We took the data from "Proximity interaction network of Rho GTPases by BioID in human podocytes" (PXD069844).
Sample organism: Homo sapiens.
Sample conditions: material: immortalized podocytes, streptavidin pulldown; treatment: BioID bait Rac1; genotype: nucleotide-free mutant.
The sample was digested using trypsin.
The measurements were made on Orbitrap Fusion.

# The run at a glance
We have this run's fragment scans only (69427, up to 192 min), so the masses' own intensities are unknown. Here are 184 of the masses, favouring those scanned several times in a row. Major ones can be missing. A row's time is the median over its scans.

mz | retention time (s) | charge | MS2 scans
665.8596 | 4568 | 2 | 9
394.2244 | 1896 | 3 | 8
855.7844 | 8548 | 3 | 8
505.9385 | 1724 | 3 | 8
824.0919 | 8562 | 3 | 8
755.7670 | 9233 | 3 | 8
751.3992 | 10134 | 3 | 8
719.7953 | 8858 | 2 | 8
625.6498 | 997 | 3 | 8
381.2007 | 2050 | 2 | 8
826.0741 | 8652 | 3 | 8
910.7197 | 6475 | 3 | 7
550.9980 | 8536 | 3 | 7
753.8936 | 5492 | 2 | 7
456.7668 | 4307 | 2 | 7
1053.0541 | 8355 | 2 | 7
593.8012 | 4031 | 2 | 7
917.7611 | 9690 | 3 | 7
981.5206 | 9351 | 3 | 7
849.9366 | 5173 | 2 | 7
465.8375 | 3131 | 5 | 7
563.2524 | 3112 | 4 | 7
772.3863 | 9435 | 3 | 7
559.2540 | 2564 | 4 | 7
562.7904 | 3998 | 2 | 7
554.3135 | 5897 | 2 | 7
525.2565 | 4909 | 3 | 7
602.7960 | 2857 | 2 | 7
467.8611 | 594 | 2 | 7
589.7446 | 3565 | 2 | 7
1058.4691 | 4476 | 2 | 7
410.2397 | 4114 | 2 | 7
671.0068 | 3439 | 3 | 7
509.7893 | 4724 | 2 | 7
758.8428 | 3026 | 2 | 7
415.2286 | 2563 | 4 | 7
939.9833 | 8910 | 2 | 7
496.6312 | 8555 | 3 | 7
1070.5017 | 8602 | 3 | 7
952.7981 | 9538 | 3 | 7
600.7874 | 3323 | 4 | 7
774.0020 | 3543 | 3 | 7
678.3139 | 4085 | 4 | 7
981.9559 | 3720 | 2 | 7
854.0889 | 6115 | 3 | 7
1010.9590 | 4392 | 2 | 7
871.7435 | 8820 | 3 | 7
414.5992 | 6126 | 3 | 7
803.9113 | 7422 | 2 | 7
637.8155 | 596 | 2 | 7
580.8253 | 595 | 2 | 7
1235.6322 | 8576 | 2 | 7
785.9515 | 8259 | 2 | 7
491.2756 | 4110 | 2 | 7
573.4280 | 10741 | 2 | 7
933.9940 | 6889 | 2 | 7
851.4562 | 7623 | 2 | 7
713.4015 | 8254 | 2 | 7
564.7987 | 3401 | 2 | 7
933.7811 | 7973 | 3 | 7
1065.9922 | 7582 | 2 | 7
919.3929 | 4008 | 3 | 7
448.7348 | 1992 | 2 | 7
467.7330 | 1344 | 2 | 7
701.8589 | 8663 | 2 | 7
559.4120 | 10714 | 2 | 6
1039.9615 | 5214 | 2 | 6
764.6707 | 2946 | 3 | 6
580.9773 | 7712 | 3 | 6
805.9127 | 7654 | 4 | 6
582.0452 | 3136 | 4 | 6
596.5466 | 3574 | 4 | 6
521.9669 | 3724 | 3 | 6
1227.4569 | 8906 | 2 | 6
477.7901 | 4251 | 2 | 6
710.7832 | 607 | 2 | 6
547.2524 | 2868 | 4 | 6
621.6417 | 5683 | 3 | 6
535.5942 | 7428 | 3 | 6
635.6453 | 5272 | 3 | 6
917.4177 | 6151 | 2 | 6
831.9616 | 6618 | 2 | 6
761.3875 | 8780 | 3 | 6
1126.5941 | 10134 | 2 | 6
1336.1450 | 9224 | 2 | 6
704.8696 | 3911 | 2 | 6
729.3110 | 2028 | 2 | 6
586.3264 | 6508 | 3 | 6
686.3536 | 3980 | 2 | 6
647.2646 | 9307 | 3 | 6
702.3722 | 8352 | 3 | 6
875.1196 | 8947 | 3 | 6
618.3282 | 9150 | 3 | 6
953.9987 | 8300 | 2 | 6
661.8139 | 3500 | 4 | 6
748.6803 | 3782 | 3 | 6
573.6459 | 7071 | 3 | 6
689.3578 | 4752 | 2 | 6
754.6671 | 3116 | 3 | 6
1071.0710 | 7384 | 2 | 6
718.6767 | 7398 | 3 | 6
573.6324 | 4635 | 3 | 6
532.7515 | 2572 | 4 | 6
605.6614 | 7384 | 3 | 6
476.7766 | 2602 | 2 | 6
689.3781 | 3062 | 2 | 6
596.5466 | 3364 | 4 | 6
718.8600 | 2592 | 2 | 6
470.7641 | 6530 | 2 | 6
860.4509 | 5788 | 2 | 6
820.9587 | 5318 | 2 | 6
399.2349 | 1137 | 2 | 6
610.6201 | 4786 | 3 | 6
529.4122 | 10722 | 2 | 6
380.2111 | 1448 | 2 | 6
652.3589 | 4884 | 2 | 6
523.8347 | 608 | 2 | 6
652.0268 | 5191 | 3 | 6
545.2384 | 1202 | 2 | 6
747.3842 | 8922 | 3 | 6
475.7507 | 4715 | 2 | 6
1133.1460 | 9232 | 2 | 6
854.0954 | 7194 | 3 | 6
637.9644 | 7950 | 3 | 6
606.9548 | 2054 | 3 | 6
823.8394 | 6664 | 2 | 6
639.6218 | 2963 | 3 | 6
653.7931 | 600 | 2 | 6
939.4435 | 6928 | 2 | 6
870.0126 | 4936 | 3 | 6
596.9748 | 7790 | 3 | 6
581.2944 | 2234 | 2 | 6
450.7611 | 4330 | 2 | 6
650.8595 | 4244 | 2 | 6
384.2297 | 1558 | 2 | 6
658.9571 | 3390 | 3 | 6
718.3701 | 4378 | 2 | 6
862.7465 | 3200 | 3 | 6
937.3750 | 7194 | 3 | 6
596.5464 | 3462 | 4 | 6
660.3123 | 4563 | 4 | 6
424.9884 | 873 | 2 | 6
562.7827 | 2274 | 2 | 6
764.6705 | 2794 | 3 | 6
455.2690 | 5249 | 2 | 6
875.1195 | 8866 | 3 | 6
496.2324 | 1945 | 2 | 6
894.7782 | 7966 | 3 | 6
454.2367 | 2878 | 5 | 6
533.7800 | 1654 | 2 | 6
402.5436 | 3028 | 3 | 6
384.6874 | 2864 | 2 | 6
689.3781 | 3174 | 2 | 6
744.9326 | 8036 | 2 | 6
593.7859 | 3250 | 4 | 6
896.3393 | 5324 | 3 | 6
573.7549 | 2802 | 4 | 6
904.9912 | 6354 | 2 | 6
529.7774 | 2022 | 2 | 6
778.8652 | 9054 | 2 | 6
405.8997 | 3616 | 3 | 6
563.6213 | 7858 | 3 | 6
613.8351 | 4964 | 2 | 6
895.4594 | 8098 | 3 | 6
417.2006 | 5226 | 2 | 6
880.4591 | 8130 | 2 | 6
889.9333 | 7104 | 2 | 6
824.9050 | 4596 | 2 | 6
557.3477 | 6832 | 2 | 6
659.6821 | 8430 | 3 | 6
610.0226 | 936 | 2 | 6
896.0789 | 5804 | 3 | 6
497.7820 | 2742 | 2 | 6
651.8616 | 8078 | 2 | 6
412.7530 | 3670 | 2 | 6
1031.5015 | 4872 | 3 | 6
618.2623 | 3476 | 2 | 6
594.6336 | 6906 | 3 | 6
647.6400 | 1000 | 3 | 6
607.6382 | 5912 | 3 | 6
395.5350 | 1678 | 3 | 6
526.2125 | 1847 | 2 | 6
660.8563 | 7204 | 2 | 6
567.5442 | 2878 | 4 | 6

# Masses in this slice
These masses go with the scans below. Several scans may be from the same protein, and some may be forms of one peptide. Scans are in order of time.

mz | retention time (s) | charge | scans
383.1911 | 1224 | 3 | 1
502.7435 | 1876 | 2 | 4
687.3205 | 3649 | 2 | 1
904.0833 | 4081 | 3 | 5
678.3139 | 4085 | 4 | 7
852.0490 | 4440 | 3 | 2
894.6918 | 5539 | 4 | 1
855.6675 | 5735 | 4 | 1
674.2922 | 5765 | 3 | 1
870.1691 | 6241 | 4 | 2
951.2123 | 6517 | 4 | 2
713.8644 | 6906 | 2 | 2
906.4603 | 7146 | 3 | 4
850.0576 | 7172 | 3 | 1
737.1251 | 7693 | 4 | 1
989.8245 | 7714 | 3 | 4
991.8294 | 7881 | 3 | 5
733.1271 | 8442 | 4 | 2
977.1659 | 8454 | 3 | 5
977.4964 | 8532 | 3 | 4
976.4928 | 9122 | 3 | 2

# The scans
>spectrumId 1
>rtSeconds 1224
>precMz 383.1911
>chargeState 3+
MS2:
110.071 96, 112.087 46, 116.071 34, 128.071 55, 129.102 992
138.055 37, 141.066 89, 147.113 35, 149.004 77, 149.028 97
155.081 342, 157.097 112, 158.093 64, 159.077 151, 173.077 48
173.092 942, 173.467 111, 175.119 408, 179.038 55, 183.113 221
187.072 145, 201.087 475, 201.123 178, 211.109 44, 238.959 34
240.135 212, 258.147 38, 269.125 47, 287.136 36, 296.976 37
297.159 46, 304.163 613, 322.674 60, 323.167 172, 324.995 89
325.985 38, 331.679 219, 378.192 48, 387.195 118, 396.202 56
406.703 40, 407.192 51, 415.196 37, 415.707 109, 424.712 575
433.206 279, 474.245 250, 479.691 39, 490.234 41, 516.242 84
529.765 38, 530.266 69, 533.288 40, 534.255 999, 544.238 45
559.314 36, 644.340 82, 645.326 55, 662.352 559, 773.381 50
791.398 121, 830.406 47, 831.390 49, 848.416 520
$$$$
Assignment: AEVGEKTEER (99%)
Protein: Lamina-associated polypeptide 2, isoforms beta/gamma (TMPO, P42167)
Peak assignments: imm(R-NH3) at 112.09, int VG-CO at 129.10, int VG at 157.10, y_1-NH3 at 158.09, int GE-CO at 159.08, a_2 at 173.09, y_1 at 175.12, int GE at 187.07, b_2 at 201.09, int EK-H2O at 240.14, int EK at 258.15, y_2-NH3 at 287.14, y_2 at 304.16, y_5-H2O++ at 322.67, y_5-NH3++ at 323.17, y_5++ at 331.68, y_6-H2O++ at 387.20, y_6++ at 396.20, y_3-H2O at 415.20, y_7-H2O++ at 415.71, y_7++ at 424.71, y_3 at 433.21, y_8++ at 474.25, y_4-H2O at 516.24, y_9-H2O++ at 529.77, y_4 at 534.26, y_5-H2O at 644.34, y_5-NH3 at 645.33, y_5 at 662.35, y_6-H2O at 773.38, y_6 at 791.40, y_7-H2O at 830.41, y_7-NH3 at 831.39, y_7 at 848.42

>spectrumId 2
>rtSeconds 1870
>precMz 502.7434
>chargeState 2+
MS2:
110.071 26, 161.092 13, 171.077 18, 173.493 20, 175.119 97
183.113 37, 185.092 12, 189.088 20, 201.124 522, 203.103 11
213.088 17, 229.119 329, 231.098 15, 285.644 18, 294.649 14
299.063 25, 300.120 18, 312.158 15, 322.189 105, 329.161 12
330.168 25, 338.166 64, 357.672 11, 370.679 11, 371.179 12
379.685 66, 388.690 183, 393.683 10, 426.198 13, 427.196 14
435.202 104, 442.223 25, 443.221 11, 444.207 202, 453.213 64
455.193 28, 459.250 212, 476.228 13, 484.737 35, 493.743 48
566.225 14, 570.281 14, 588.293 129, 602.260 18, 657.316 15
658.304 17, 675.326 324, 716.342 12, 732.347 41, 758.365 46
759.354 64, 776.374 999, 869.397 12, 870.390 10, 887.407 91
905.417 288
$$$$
Assignment: VETSEHFR (99%)
Protein: Lamina-associated polypeptide 2, isoforms beta/gamma (TMPO, P42167)
Peak assignments: imm(H) at 110.07, int TS-CO at 161.09, int TS-H2O at 171.08, y_1 at 175.12, int TS at 189.09, a_2 at 201.12, int ET-CO at 203.10, int ET-H2O at 213.09, b_2 at 229.12, int ET at 231.10, y_4-H2O++ at 285.64, y_4++ at 294.65, b_3-H2O at 312.16, y_2 at 322.19, y_5-H2O++ at 329.16, b_3 at 330.17, y_5++ at 338.17, y_6-H2O++ at 379.69, y_6++ at 388.69, y_3-NH3 at 442.22, y_7-H2O++ at 444.21, y_7++ at 453.21, int TSEH at 455.19, y_3 at 459.25, prec-H2O++ at 493.74, y_4-H2O at 570.28, y_4 at 588.29, y_5-H2O at 657.32, y_5-NH3 at 658.30, y_5 at 675.33, y_6-H2O at 758.37, y_6-NH3 at 759.35, y_6 at 776.37, y_7-H2O at 887.41, y_7 at 905.42

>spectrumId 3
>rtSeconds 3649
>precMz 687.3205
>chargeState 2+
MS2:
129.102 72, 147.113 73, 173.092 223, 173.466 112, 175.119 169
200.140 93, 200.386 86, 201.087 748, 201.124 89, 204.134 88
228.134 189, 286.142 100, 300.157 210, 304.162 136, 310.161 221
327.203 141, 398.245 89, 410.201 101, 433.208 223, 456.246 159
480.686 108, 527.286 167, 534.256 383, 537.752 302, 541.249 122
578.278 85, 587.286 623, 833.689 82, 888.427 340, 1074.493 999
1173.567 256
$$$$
Against scan 1, this peptide measures about 226.07 Da heavier. Recurring here: scan 1's b_2, y_1, y_2, y_3 and y_4. Shifted by that mass, divided by the ion's charge: that scan's y_5 to 888.43, y_7 to 1074.49, y_7++ to 537.75, y_8++ to 587.29.
Assignment: AEVGEK[Biotin]TEER (90%)
Protein: Lamina-associated polypeptide 2, isoforms beta/gamma (TMPO, P42167)
Peak assignments: a_2 at 173.09, y_1 at 175.12, b_2 at 201.09, int EVG at 286.14, b_3 at 300.16, y_2 at 304.16, y_3 at 433.21, y_4 at 534.26, y_7++ at 537.75, int GEK[Biotin] at 541.25, y_8-H2O++ at 578.28, y_8++ at 587.29, y_5 at 888.43, y_7 at 1074.49, y_8 at 1173.57

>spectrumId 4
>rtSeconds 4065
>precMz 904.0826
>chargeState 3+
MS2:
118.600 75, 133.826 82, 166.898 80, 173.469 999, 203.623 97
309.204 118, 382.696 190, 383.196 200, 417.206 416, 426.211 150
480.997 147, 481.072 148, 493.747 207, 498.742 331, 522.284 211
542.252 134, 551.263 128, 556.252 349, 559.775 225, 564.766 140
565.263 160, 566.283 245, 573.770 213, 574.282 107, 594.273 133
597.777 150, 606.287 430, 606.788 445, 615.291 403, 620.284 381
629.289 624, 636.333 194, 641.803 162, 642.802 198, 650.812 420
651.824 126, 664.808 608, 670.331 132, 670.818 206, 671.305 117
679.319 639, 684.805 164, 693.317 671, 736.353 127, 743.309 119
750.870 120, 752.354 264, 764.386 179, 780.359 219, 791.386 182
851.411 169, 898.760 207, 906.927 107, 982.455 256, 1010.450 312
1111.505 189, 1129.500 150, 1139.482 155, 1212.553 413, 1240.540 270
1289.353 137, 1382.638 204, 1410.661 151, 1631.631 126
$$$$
Assignment: RVEHNQSYS[Formyl]QAGITETEWTSGSSK (65%)
Protein: Lamina-associated polypeptide 2, isoforms beta/gamma (TMPO, P42167), if the peptide is right
Peak assignments: b_6++ at 382.70, b_7-H2O++ at 417.21, b_7++ at 426.21, b_8-H2O++ at 498.74, b_4 at 522.28, y_10++ at 556.25, b_9++ at 565.26, y_6 at 566.28, y_11-H2O++ at 597.78, y_11++ at 606.79, b_10-H2O++ at 620.28, b_10++ at 629.29, b_5 at 636.33, b_11++ at 664.81, b_12-NH3++ at 684.81, b_12++ at 693.32, y_7 at 752.35, b_6 at 764.39, y_15++ at 791.39, b_7 at 851.41, b_16-NH3++ at 906.93, y_9 at 982.46, y_10 at 1111.51, b_9 at 1129.50, y_11 at 1212.55, b_10-NH3 at 1240.54, y_13 at 1382.64

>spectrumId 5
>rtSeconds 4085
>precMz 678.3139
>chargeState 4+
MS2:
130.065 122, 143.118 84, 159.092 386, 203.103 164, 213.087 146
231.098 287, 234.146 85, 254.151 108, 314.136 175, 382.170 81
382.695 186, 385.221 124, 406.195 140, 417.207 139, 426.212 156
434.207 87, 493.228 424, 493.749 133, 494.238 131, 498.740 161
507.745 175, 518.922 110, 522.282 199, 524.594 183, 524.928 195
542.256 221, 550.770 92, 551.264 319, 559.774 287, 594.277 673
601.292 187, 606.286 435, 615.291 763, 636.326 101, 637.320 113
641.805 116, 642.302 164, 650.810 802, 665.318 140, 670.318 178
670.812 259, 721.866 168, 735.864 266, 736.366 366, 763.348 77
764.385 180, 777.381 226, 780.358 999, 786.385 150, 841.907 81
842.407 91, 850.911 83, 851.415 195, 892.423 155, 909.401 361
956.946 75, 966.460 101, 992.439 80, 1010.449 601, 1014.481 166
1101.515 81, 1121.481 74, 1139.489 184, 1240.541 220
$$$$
Assignment: RVEHNQSYSQAGITETEWTSGS[Formyl]SK (75%); RVEHNQSYSQAGITETEWTSGSS[Formyl]K (10%)
Protein: Lamina-associated polypeptide 2, isoforms beta/gamma (TMPO, P42167)
Peak assignments (top candidate): imm(W) at 159.09, int TE-CO at 203.10, int TE-H2O at 213.09, int TE at 231.10, y_2 at 234.15, y_7-NH3++ at 382.17, b_6++ at 382.70, b_3 at 385.22, y_4 at 406.20, b_7-H2O++ at 417.21, b_7++ at 426.21, b_11+++ at 434.21, y_5 at 493.23, b_8-H2O++ at 498.74, b_8++ at 507.75, b_4 at 522.28, b_14+++ at 524.59, b_14+++ iso1 at 524.93, b_9-H2O++ at 542.26, b_9++ at 551.26, y_6 at 594.28, b_16+++ at 601.29, b_10-H2O++ at 606.29, b_10++ at 615.29, b_5 at 636.33, b_11-H2O++ at 641.81, b_11-NH3++ at 642.30, b_11++ at 650.81, b_12-H2O++ at 670.32, b_12-NH3++ at 670.81, b_13++ at 735.86, b_13++ iso1 at 736.37, b_6 at 764.39, b_14-H2O++ at 777.38, y_7 at 780.36, b_14++ at 786.39, b_15-H2O++ at 841.91, b_15-H2O++ iso1 at 842.41, b_15++ at 850.91, b_7 at 851.42, b_16-H2O++ at 892.42, y_8 at 909.40, b_17-H2O++ at 956.95, y_9-H2O at 992.44, y_9 at 1010.45, b_8 at 1014.48, b_9 at 1101.52, y_10-H2O at 1121.48, y_10 at 1139.49, y_11 at 1240.54

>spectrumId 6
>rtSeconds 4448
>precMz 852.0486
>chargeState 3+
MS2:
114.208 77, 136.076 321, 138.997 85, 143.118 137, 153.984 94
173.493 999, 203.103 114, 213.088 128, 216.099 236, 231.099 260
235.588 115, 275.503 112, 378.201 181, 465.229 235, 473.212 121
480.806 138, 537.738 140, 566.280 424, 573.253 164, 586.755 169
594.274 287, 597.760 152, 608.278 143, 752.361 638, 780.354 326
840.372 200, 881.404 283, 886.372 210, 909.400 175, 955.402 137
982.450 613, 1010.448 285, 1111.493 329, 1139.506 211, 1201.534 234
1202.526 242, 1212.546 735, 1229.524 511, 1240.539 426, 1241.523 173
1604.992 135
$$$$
Assignment: VEHNQS[Formyl]YSQAGITETEWTSGSSK (70%); VEHNQSYS[Formyl]QAGITETEWTSGSSK (10%)
Protein: Lamina-associated polypeptide 2, isoforms beta/gamma (TMPO, P42167)
Peak assignments (top candidate): imm(Y) at 136.08, int TE-CO at 203.10, int TE-H2O at 213.09, int SQ at 216.10, int TE at 231.10, y_4 at 378.20, y_5 at 465.23, y_6 at 566.28, b_10++ at 586.76, b_5 at 608.28, y_7 at 752.36, y_8 at 881.40, b_7 at 886.37, b_8-H2O at 955.40, y_9 at 982.45, y_10 at 1111.49, a_11 at 1201.53, y_11 at 1212.55, b_11 at 1229.52

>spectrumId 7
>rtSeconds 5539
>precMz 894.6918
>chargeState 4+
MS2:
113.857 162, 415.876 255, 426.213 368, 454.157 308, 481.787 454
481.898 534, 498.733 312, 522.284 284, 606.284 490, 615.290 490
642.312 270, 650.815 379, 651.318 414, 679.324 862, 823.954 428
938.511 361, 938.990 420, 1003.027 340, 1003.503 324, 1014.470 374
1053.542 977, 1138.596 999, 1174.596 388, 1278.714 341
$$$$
Assignment: RVEHNQSYSQAGITETEWTSGSSKGGPLQALTR (60%)
Protein: Lamina-associated polypeptide 2, isoforms beta/gamma (TMPO, P42167), if the peptide is right
Peak assignments: b_7++ at 426.21, b_8-H2O++ at 498.73, b_4 at 522.28, b_10-H2O++ at 606.28, b_10++ at 615.29, b_11-NH3++ at 642.31, b_11++ at 650.82, b_11++ iso1 at 651.32, b_12++ at 679.32, y_19++ at 1003.03, b_8 at 1014.47, y_20++ at 1053.54, y_22++ at 1138.60

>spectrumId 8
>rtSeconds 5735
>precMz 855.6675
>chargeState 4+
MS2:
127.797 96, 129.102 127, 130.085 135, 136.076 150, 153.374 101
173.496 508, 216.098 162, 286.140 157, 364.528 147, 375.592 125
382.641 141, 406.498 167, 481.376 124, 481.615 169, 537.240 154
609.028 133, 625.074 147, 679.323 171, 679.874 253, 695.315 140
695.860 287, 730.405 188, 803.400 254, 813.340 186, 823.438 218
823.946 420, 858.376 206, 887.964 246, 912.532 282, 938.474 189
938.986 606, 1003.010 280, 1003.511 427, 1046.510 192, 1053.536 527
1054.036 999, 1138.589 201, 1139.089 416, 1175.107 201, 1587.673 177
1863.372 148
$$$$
Assignment: VEHNQSYSQAGITETEWTSGSSKGGPLQALTR (90%)
Protein: Lamina-associated polypeptide 2, isoforms beta/gamma (TMPO, P42167)
Peak assignments: imm(Y) at 136.08, b_9++ at 537.24, y_14++ at 679.87, b_6 at 695.32, y_15++ at 730.41, y_16++ at 823.44, y_16++ iso1 at 823.95, b_7 at 858.38, y_17++ at 887.96, y_9 at 912.53, y_18++ at 938.47, y_19++ at 1003.01, y_19++ iso1 at 1003.51, y_20++ at 1053.54, y_20++ iso1 at 1054.04, y_22++ at 1138.59, y_22++ iso1 at 1139.09

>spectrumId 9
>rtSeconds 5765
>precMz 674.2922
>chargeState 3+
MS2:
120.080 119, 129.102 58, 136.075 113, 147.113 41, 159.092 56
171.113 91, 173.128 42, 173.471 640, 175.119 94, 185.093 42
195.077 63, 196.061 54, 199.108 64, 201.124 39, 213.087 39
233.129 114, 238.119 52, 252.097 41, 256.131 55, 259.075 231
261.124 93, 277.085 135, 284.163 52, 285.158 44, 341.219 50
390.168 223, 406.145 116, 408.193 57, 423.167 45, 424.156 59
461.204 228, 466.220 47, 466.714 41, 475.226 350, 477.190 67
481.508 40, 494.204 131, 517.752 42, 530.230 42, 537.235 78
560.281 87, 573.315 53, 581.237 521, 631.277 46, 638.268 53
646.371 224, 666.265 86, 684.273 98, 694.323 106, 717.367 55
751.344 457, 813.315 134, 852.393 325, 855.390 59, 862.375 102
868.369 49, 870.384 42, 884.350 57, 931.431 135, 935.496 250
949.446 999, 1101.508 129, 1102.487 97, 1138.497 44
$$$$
Assignment: EM[Oxidation]FPYEASTPTGISASC[Carboxymethyl]R (99%)
Protein: Lamina-associated polypeptide 2, isoforms beta/gamma (TMPO, P42167)
Peak assignments: imm(F) at 120.08, imm(Y) at 136.08, int GI at 171.11, int IS-CO at 173.13, y_1 at 175.12, int TP at 199.11, int IS at 201.12, b_2-CH4SO at 213.09, int PY-CO at 233.13, int PTG-H2O at 238.12, int PTG at 256.13, b_2-H2O at 259.08, int PY at 261.12, b_2 at 277.09, int PYE at 390.17, b_3-H2O at 406.15, int FPY at 408.19, y_3 at 423.17, b_3 at 424.16, int PYEA at 461.20, y_9-H2O++ at 466.22, y_9-NH3++ at 466.71, y_9++ at 475.23, y_4 at 494.20, int FPYE at 537.24, y_5 at 581.24, y_17+++ at 631.28, b_5-H2O at 666.27, b_5 at 684.27, y_6 at 694.32, y_7 at 751.34, b_6 at 813.32, y_8 at 852.39, b_7 at 884.35, y_9-H2O at 931.43, y_9 at 949.45

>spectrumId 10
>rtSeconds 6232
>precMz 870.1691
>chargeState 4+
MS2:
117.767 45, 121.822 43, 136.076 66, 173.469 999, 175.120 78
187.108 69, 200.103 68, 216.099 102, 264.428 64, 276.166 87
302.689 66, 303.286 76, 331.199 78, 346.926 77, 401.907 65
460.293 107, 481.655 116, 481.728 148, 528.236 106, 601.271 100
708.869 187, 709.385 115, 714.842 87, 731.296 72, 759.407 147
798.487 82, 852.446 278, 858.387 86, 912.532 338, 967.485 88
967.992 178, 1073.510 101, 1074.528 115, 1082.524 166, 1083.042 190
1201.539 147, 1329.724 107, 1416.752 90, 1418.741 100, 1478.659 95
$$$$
Assignment: VEHNQSYSQAGITETEWTSGSSK[Carboxymethyl]GGPLQALTR (35%)
Protein: Lamina-associated polypeptide 2, isoforms beta/gamma (TMPO, P42167), if the peptide is right
Peak assignments: imm(Y) at 136.08, y_1 at 175.12, int QA at 200.10, int QS at 216.10, y_2 at 276.17, y_4 at 460.29, b_9-H2O++ at 528.24, b_11++ at 601.27, y_14++ at 708.87, y_15++ at 759.41, y_7 at 798.49, y_16++ at 852.45, b_7 at 858.39, y_9 at 912.53, y_18++ at 967.49, y_18++ iso1 at 967.99, y_20-H2O++ at 1073.51, y_20++ at 1082.52, b_11 at 1201.54, y_13 at 1329.72, y_14 at 1416.75

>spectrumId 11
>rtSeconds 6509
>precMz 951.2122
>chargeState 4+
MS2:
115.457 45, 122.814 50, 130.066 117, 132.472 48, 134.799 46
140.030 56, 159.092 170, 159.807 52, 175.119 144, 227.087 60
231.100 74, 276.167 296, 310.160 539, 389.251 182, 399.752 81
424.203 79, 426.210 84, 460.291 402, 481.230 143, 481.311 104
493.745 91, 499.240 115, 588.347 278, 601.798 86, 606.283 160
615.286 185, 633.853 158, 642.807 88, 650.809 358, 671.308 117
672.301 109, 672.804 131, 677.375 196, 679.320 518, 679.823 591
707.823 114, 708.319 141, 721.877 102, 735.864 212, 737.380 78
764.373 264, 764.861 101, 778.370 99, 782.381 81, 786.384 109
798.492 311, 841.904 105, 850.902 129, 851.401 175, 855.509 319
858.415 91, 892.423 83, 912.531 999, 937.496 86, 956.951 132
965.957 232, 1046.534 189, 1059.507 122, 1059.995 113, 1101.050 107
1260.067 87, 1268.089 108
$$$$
Assignment: RVEHNQSYSQAGITETEWTSGSSK[Biotin]GGPLQALTR (90%)
Protein: Lamina-associated polypeptide 2, isoforms beta/gamma (TMPO, P42167)
Peak assignments: imm(W) at 159.09, y_1 at 175.12, int TE at 231.10, y_2 at 276.17, y_3 at 389.25, y_7++ at 399.75, b_7++ at 426.21, y_4 at 460.29, y_5 at 588.35, b_10-H2O++ at 606.28, b_10++ at 615.29, y_10++ at 633.85, b_11++ at 650.81, y_11++ at 677.38, b_12++ at 679.32, b_12++ iso1 at 679.82, b_13++ at 735.86, b_6 at 764.37, b_14++ at 786.38, y_7 at 798.49, b_15-H2O++ at 841.90, b_15++ at 850.90, b_7 at 851.40, y_8 at 855.51, y_23+++ at 858.42, b_16-H2O++ at 892.42, y_9 at 912.53, b_17-H2O++ at 956.95, b_17++ at 965.96, b_23-NH3++ at 1260.07

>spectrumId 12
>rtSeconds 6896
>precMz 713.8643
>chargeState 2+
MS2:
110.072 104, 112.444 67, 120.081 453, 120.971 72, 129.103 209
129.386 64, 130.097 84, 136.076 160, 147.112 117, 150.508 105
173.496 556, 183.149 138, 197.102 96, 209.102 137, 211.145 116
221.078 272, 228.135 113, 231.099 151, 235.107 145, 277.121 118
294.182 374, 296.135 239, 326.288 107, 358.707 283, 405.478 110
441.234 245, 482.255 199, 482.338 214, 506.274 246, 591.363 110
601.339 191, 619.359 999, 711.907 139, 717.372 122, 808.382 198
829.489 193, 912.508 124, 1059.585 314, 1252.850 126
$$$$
Assignment: HASPILPITEFSD (99%)
Protein: Lamina-associated polypeptide 2, isoforms beta/gamma (TMPO, P42167)
Peak assignments: imm(H) at 110.07, imm(F) at 120.08, int PI-CO at 183.15, b_2 at 209.10, int PI at 211.15, y_2 at 221.08, int TE at 231.10, int FS at 235.11, int EF at 277.12, b_3 at 296.14, b_7++ at 358.71, int PITE at 441.23, b_5 at 506.27, a_6 at 591.36, b_6-H2O at 601.34, b_6 at 619.36, y_7 at 808.38, b_8 at 829.49, b_10 at 1059.59

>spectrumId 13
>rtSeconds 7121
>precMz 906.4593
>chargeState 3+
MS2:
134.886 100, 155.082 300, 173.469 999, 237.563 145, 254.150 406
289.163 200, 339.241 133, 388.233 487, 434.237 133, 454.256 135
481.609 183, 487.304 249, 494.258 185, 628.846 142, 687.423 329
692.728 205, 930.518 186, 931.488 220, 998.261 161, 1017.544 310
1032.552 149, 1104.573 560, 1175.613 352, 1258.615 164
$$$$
Assignment: GPVISESTPIAETIM[Oxidation]ASSNESLVVNR (90%)
Protein: Lamina-associated polypeptide 2, isoforms beta/gamma (TMPO, P42167)
Peak assignments: b_2 at 155.08, b_3 at 254.15, y_2 at 289.16, y_3 at 388.23, y_4 at 487.30, y_6 at 687.42, y_8 at 930.52, y_9 at 1017.54, y_10 at 1104.57, y_11 at 1175.61

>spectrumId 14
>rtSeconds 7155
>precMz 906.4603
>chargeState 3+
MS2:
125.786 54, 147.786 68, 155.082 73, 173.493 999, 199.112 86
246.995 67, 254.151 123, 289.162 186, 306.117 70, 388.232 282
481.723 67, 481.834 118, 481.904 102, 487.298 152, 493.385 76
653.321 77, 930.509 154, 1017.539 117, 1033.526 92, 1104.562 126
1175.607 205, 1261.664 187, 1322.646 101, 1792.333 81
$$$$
The same precursor as scan 13. Recurring here: that scan's b_3, y_2, y_3, y_4, y_8, y_9, y_10 and y_11.
Assignment: GPVISESTPIAETIM[Oxidation]ASSNESLVVNR (90%)
Protein: Lamina-associated polypeptide 2, isoforms beta/gamma (TMPO, P42167)
Peak assignments: b_2 at 155.08, b_3 at 254.15, y_2 at 289.16, y_3 at 388.23, y_4 at 487.30, y_12-NH3++ at 653.32, y_8 at 930.51, y_9 at 1017.54, y_10 at 1104.56, y_11 at 1175.61, y_12 at 1322.65

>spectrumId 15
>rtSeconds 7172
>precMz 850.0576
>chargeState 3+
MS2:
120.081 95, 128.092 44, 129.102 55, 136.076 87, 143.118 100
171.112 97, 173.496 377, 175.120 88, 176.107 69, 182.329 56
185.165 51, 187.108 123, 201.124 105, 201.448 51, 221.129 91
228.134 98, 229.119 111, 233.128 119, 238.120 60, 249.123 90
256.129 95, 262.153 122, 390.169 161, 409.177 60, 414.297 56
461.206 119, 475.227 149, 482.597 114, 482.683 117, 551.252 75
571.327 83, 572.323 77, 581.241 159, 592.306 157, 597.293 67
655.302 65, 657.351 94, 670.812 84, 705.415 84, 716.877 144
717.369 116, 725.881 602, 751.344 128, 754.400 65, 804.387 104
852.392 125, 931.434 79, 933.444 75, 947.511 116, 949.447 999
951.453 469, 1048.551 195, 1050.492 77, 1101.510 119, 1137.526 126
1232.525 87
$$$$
Against scan 9, the neutral mass is about 527.30 Da heavier. Recurring here: scan 9's y_1, y_5, y_7, y_8, y_9 and y_9++. Shifted by that mass: scan 9's b_2 to 804.39 (b_6 here), b_3 to 951.45 (b_7 here).
Assignment: DILK[Carboxymethyl]EM[Oxidation]FPYEASTPTGISASC[Carboxymethyl]R (70%)
Protein: Lamina-associated polypeptide 2, isoforms beta/gamma (TMPO, P42167), if the peptide is right
Peak assignments: imm(F) at 120.08, imm(Y) at 136.08, int GI-CO at 143.12, int GI at 171.11, y_1 at 175.12, a_2 at 201.12, b_2 at 229.12, int PTG-H2O at 238.12, int PTG at 256.13, int PYE at 390.17, int PYEA at 461.21, y_9++ at 475.23, y_5 at 581.24, b_5 at 657.35, b_10++ at 670.81, y_7 at 751.34, b_6 at 804.39, y_8 at 852.39, y_9-H2O at 931.43, b_7-H2O at 933.44, y_9 at 949.45, b_7 at 951.45, y_10 at 1050.49, y_11 at 1137.53

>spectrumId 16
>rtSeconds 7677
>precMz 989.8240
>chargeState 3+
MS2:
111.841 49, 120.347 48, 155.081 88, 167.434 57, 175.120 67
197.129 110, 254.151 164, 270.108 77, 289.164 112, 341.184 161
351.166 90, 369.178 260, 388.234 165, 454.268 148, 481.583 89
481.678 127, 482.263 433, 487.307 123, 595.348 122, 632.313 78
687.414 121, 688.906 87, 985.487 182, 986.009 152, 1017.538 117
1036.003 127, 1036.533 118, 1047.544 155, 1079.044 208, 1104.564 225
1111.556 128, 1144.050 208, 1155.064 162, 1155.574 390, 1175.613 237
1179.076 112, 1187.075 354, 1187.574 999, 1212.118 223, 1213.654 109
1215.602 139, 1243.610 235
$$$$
Assignment: IDGPVISESTPIAETIM[Oxidation]ASSNESLVVNR plus a sodium ion in place of a proton (+21.982 Da), site not determined (40%)
Protein: Lamina-associated polypeptide 2, isoforms beta/gamma (TMPO, P42167), if the peptide is right
Peak assignments: y_1 at 175.12, int GPV at 254.15, int DGP at 270.11, y_2 at 289.16, int DGPV at 369.18, y_3 at 388.23, a_5 at 454.27, b_5 at 482.26, y_4 at 487.31, b_6 at 595.35, y_6 at 687.41, y_9 at 1017.54, y_20++ at 1079.04, y_10 at 1104.56, y_11 at 1175.61, y_22++ at 1187.08, y_23++ at 1243.61

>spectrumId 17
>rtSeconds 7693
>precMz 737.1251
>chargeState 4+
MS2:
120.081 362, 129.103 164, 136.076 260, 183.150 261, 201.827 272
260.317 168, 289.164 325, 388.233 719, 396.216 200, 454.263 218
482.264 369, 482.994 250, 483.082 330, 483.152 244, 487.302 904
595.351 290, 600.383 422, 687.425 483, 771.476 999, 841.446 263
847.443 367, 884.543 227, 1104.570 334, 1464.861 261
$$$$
Relative to scan 14, the neutral mass is about 228.11 Da heavier. The peaks in common include scan 14's y_2, y_3, y_4 and y_10. Moved by the same mass: scan 14's b_3 to 482.26 (b_5 here).
Assignment: IDGPVISESTPIAETIM[Oxidation]ASSNESLVVNR (90%)
Protein: Lamina-associated polypeptide 2, isoforms beta/gamma (TMPO, P42167)
Peak assignments: y_2 at 289.16, y_3 at 388.23, b_5 at 482.26, y_4 at 487.30, b_6 at 595.35, y_5 at 600.38, y_6 at 687.43, y_10 at 1104.57

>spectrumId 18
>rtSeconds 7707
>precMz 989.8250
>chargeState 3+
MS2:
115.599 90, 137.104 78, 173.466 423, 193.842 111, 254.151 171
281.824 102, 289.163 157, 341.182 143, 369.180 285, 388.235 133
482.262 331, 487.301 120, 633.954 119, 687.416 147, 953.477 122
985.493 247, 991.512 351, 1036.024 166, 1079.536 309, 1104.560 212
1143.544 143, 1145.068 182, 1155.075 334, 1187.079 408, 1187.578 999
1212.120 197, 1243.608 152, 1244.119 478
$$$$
Assignment: IDGPVISESTPIAETIM[Oxidation]ASSNESLVVNR + a sodium ion in place of a proton (+21.982 Da) (site open) (40%)
Protein: Lamina-associated polypeptide 2, isoforms beta/gamma (TMPO, P42167), if the peptide is right
Peak assignments: int GPV at 254.15, y_2 at 289.16, int DGPV at 369.18, y_3 at 388.24, b_5 at 482.26, y_4 at 487.30, y_6 at 687.42, y_10 at 1104.56, y_21++ at 1143.54, y_22-CH4SO++ at 1155.08, y_22++ at 1187.08, y_22++ iso1 at 1187.58, y_23++ at 1243.61

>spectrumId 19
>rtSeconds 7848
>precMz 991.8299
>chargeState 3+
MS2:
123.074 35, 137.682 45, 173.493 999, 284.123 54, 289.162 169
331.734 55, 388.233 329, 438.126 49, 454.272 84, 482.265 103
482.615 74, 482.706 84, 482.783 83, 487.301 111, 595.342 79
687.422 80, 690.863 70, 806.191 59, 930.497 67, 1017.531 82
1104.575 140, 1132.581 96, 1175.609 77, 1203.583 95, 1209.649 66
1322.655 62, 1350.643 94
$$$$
Assignment: IDGPVIS[Formyl]ESTPIAETIM[Oxidation]ASSNESLVVNR (10%); IDGPVISES[Formyl]TPIAETIM[Oxidation]ASSNESLVVNR (10%); IDGPVISESTPIAET[Formyl]IM[Oxidation]ASSNESLVVNR (10%)
Protein: Lamina-associated polypeptide 2, isoforms beta/gamma (TMPO, P42167), if the peptide is right
Peak assignments (top candidate): y_2 at 289.16, y_3 at 388.23, a_5 at 454.27, b_5 at 482.27, y_4 at 487.30, b_6 at 595.34, y_6 at 687.42, y_8 at 930.50, y_9 at 1017.53, y_10 at 1104.58, y_21++ at 1132.58, y_11 at 1175.61, y_12 at 1322.66

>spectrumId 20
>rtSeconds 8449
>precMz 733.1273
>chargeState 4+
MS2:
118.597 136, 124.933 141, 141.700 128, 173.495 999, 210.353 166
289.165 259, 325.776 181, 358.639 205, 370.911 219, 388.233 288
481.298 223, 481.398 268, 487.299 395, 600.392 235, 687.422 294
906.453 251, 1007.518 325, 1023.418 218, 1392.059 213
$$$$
Compared with scan 17, this peptide measures about 15.99 Da lighter. Shared peaks include scan 17's y_2, y_3, y_4, y_5 and y_6.
Assignment: IDGPVISESTPIAETIMASSNESLVVNR (60%)
Protein: Lamina-associated polypeptide 2, isoforms beta/gamma (TMPO, P42167), if the peptide is right
Peak assignments: y_2 at 289.17, y_3 at 388.23, y_4 at 487.30, y_5 at 600.39, y_6 at 687.42, y_19-H2O++ at 1007.52

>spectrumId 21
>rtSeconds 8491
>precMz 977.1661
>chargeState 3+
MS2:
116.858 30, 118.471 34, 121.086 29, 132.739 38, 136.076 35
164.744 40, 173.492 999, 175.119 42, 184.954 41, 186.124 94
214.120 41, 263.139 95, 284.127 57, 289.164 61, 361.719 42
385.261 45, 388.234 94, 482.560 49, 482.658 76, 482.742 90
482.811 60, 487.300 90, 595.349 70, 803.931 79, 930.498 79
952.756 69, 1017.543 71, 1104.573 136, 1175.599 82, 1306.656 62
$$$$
Compared with scan 17, the neutral mass is about 15.99 Da lighter. Shared peaks include scan 17's b_6, y_2, y_3, y_4 and y_10.
Assignment: IDGPVISESTPIAETIMASSNESLVVNR (90%)
Protein: Lamina-associated polypeptide 2, isoforms beta/gamma (TMPO, P42167)
Peak assignments: y_1 at 175.12, y_2 at 289.16, y_3 at 388.23, y_4 at 487.30, b_6 at 595.35, y_8 at 930.50, y_9 at 1017.54, y_10 at 1104.57, y_11 at 1175.60, y_12 at 1306.66

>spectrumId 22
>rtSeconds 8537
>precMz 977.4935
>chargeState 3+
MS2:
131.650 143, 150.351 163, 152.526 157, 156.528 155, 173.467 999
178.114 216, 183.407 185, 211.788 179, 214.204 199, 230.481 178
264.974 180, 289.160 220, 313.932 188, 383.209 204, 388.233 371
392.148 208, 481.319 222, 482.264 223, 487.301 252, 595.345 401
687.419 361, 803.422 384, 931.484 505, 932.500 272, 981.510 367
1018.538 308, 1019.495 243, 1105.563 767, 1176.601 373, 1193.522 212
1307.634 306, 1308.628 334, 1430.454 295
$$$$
Relative to scan 21, this peptide measures about 0.98 Da heavier. The peaks in common include scan 21's b_6, y_2, y_3 and y_4. Moved by the same mass: scan 21's y_8 to 931.48, y_9 to 1018.54, y_10 to 1105.56, y_11 to 1176.60, y_12 to 1307.63.
Assignment: IDGPVISESTPIAETIMASSN[Deamidated]ESLVVNR (85%)
Protein: Lamina-associated polypeptide 2, isoforms beta/gamma (TMPO, P42167)
Peak assignments: y_2 at 289.16, y_3 at 388.23, b_5 at 482.26, y_4 at 487.30, b_6 at 595.35, y_6 at 687.42, y_8 at 931.48, b_10-H2O at 981.51, y_9 at 1018.54, y_10 at 1105.56, y_11 at 1176.60, y_12 at 1307.63, y_12 iso1 at 1308.63

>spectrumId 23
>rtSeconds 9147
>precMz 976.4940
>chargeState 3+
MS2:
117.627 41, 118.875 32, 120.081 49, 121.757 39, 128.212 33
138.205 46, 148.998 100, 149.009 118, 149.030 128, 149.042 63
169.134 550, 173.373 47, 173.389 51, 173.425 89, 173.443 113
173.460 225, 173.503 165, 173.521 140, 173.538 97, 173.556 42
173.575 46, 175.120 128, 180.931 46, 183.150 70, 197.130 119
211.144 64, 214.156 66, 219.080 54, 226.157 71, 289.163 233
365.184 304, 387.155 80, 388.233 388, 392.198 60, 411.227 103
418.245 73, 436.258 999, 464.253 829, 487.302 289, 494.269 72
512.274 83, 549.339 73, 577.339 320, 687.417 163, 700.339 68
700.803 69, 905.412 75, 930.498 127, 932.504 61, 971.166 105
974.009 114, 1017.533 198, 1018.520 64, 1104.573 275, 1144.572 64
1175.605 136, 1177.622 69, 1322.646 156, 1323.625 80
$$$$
Compared with scan 17, the neutral mass is about 18.01 Da lighter. Recurring here: scan 17's y_2, y_3, y_4, y_6 and y_10. Shifted by that mass: that scan's b_5 to 464.25, b_6 to 577.34.
Assignment: ID[Dehydrated]GPVISESTPIAETIM[Oxidation]ASSNESLVVNR (80%)
Protein: Lamina-associated polypeptide 2, isoforms beta/gamma (TMPO, P42167), if the peptide is right
Peak assignments: int PV-CO at 169.13, y_1 at 175.12, int PI-CO at 183.15, int PV at 197.13, int PI at 211.14, int M[Oxidation]A at 219.08, y_2 at 289.16, b_4 at 365.18, y_3 at 388.23, int PIAE at 411.23, a_5 at 436.26, b_5 at 464.25, y_4 at 487.30, int PIAET at 512.27, a_6 at 549.34, b_6 at 577.34, y_6 at 687.42, y_8 at 930.50, y_18++ at 974.01, y_9 at 1017.53, y_10 at 1104.57, y_11 at 1175.61, y_12 at 1322.65

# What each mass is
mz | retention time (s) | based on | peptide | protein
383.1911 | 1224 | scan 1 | AEVGEKTEER | TMPO
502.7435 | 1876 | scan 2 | VETSEHFR | TMPO
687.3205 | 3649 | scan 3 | AEVGEK[Biotin]TEER | TMPO
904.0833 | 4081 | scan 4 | RVEHNQSYS[Formyl]QAGITETEWTSGSSK (uncertain) | TMPO, if the peptide is right
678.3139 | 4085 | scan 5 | RVEHNQSYSQAGITETEWTSGS[Formyl]SK (site uncertain) | TMPO
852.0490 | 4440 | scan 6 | VEHNQS[Formyl]YSQAGITETEWTSGSSK (site uncertain) | TMPO
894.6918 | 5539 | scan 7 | RVEHNQSYSQAGITETEWTSGSSKGGPLQALTR (uncertain) | TMPO, if the peptide is right
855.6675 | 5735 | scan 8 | VEHNQSYSQAGITETEWTSGSSKGGPLQALTR | TMPO
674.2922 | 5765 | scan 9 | EM[Oxidation]FPYEASTPTGISASC[Carboxymethyl]R | TMPO
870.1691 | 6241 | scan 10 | VEHNQSYSQAGITETEWTSGSSK[Carboxymethyl]GGPLQALTR (only a guess) | TMPO, if the peptide is right
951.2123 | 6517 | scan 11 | RVEHNQSYSQAGITETEWTSGSSK[Biotin]GGPLQALTR | TMPO
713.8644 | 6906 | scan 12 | HASPILPITEFSD | TMPO
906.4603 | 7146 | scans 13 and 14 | GPVISESTPIAETIM[Oxidation]ASSNESLVVNR | TMPO
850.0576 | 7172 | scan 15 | DILK[Carboxymethyl]EM[Oxidation]FPYEASTPTGISASC[Carboxymethyl]R (uncertain) | TMPO, if the peptide is right
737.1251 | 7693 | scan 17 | IDGPVISESTPIAETIM[Oxidation]ASSNESLVVNR | TMPO
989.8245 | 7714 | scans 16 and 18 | IDGPVISESTPIAETIM[Oxidation]ASSNESLVVNR + a sodium ion in place of a proton (+21.982 Da) (site open) (only a guess) | TMPO, if the peptide is right
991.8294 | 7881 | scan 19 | IDGPVIS[Formyl]ESTPIAETIM[Oxidation]ASSNESLVVNR (only a guess) | TMPO, if the peptide is right
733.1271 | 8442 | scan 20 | IDGPVISESTPIAETIMASSNESLVVNR (uncertain) | TMPO, if the peptide is right
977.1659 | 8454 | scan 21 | IDGPVISESTPIAETIMASSNESLVVNR | TMPO
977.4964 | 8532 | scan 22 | IDGPVISESTPIAETIMASSN[Deamidated]ESLVVNR | TMPO
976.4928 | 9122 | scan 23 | ID[Dehydrated]GPVISESTPIAETIM[Oxidation]ASSNESLVVNR (uncertain) | TMPO, if the peptide is right

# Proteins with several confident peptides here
- Scans 1, 2, 3, 5, 6, 8, 9, 11, 12, 13, 14, 17, 21 and 22: 10 peptides of Lamina-associated polypeptide 2, isoforms beta/gamma (TMPO, P42167). These scans cover residues 216-248, 262-297, 304-316, 329-338 and 347-364 of its 454 residues. Scans 4, 7, 10, 15, 16, 18, 19, 20 and 23 may belong here too.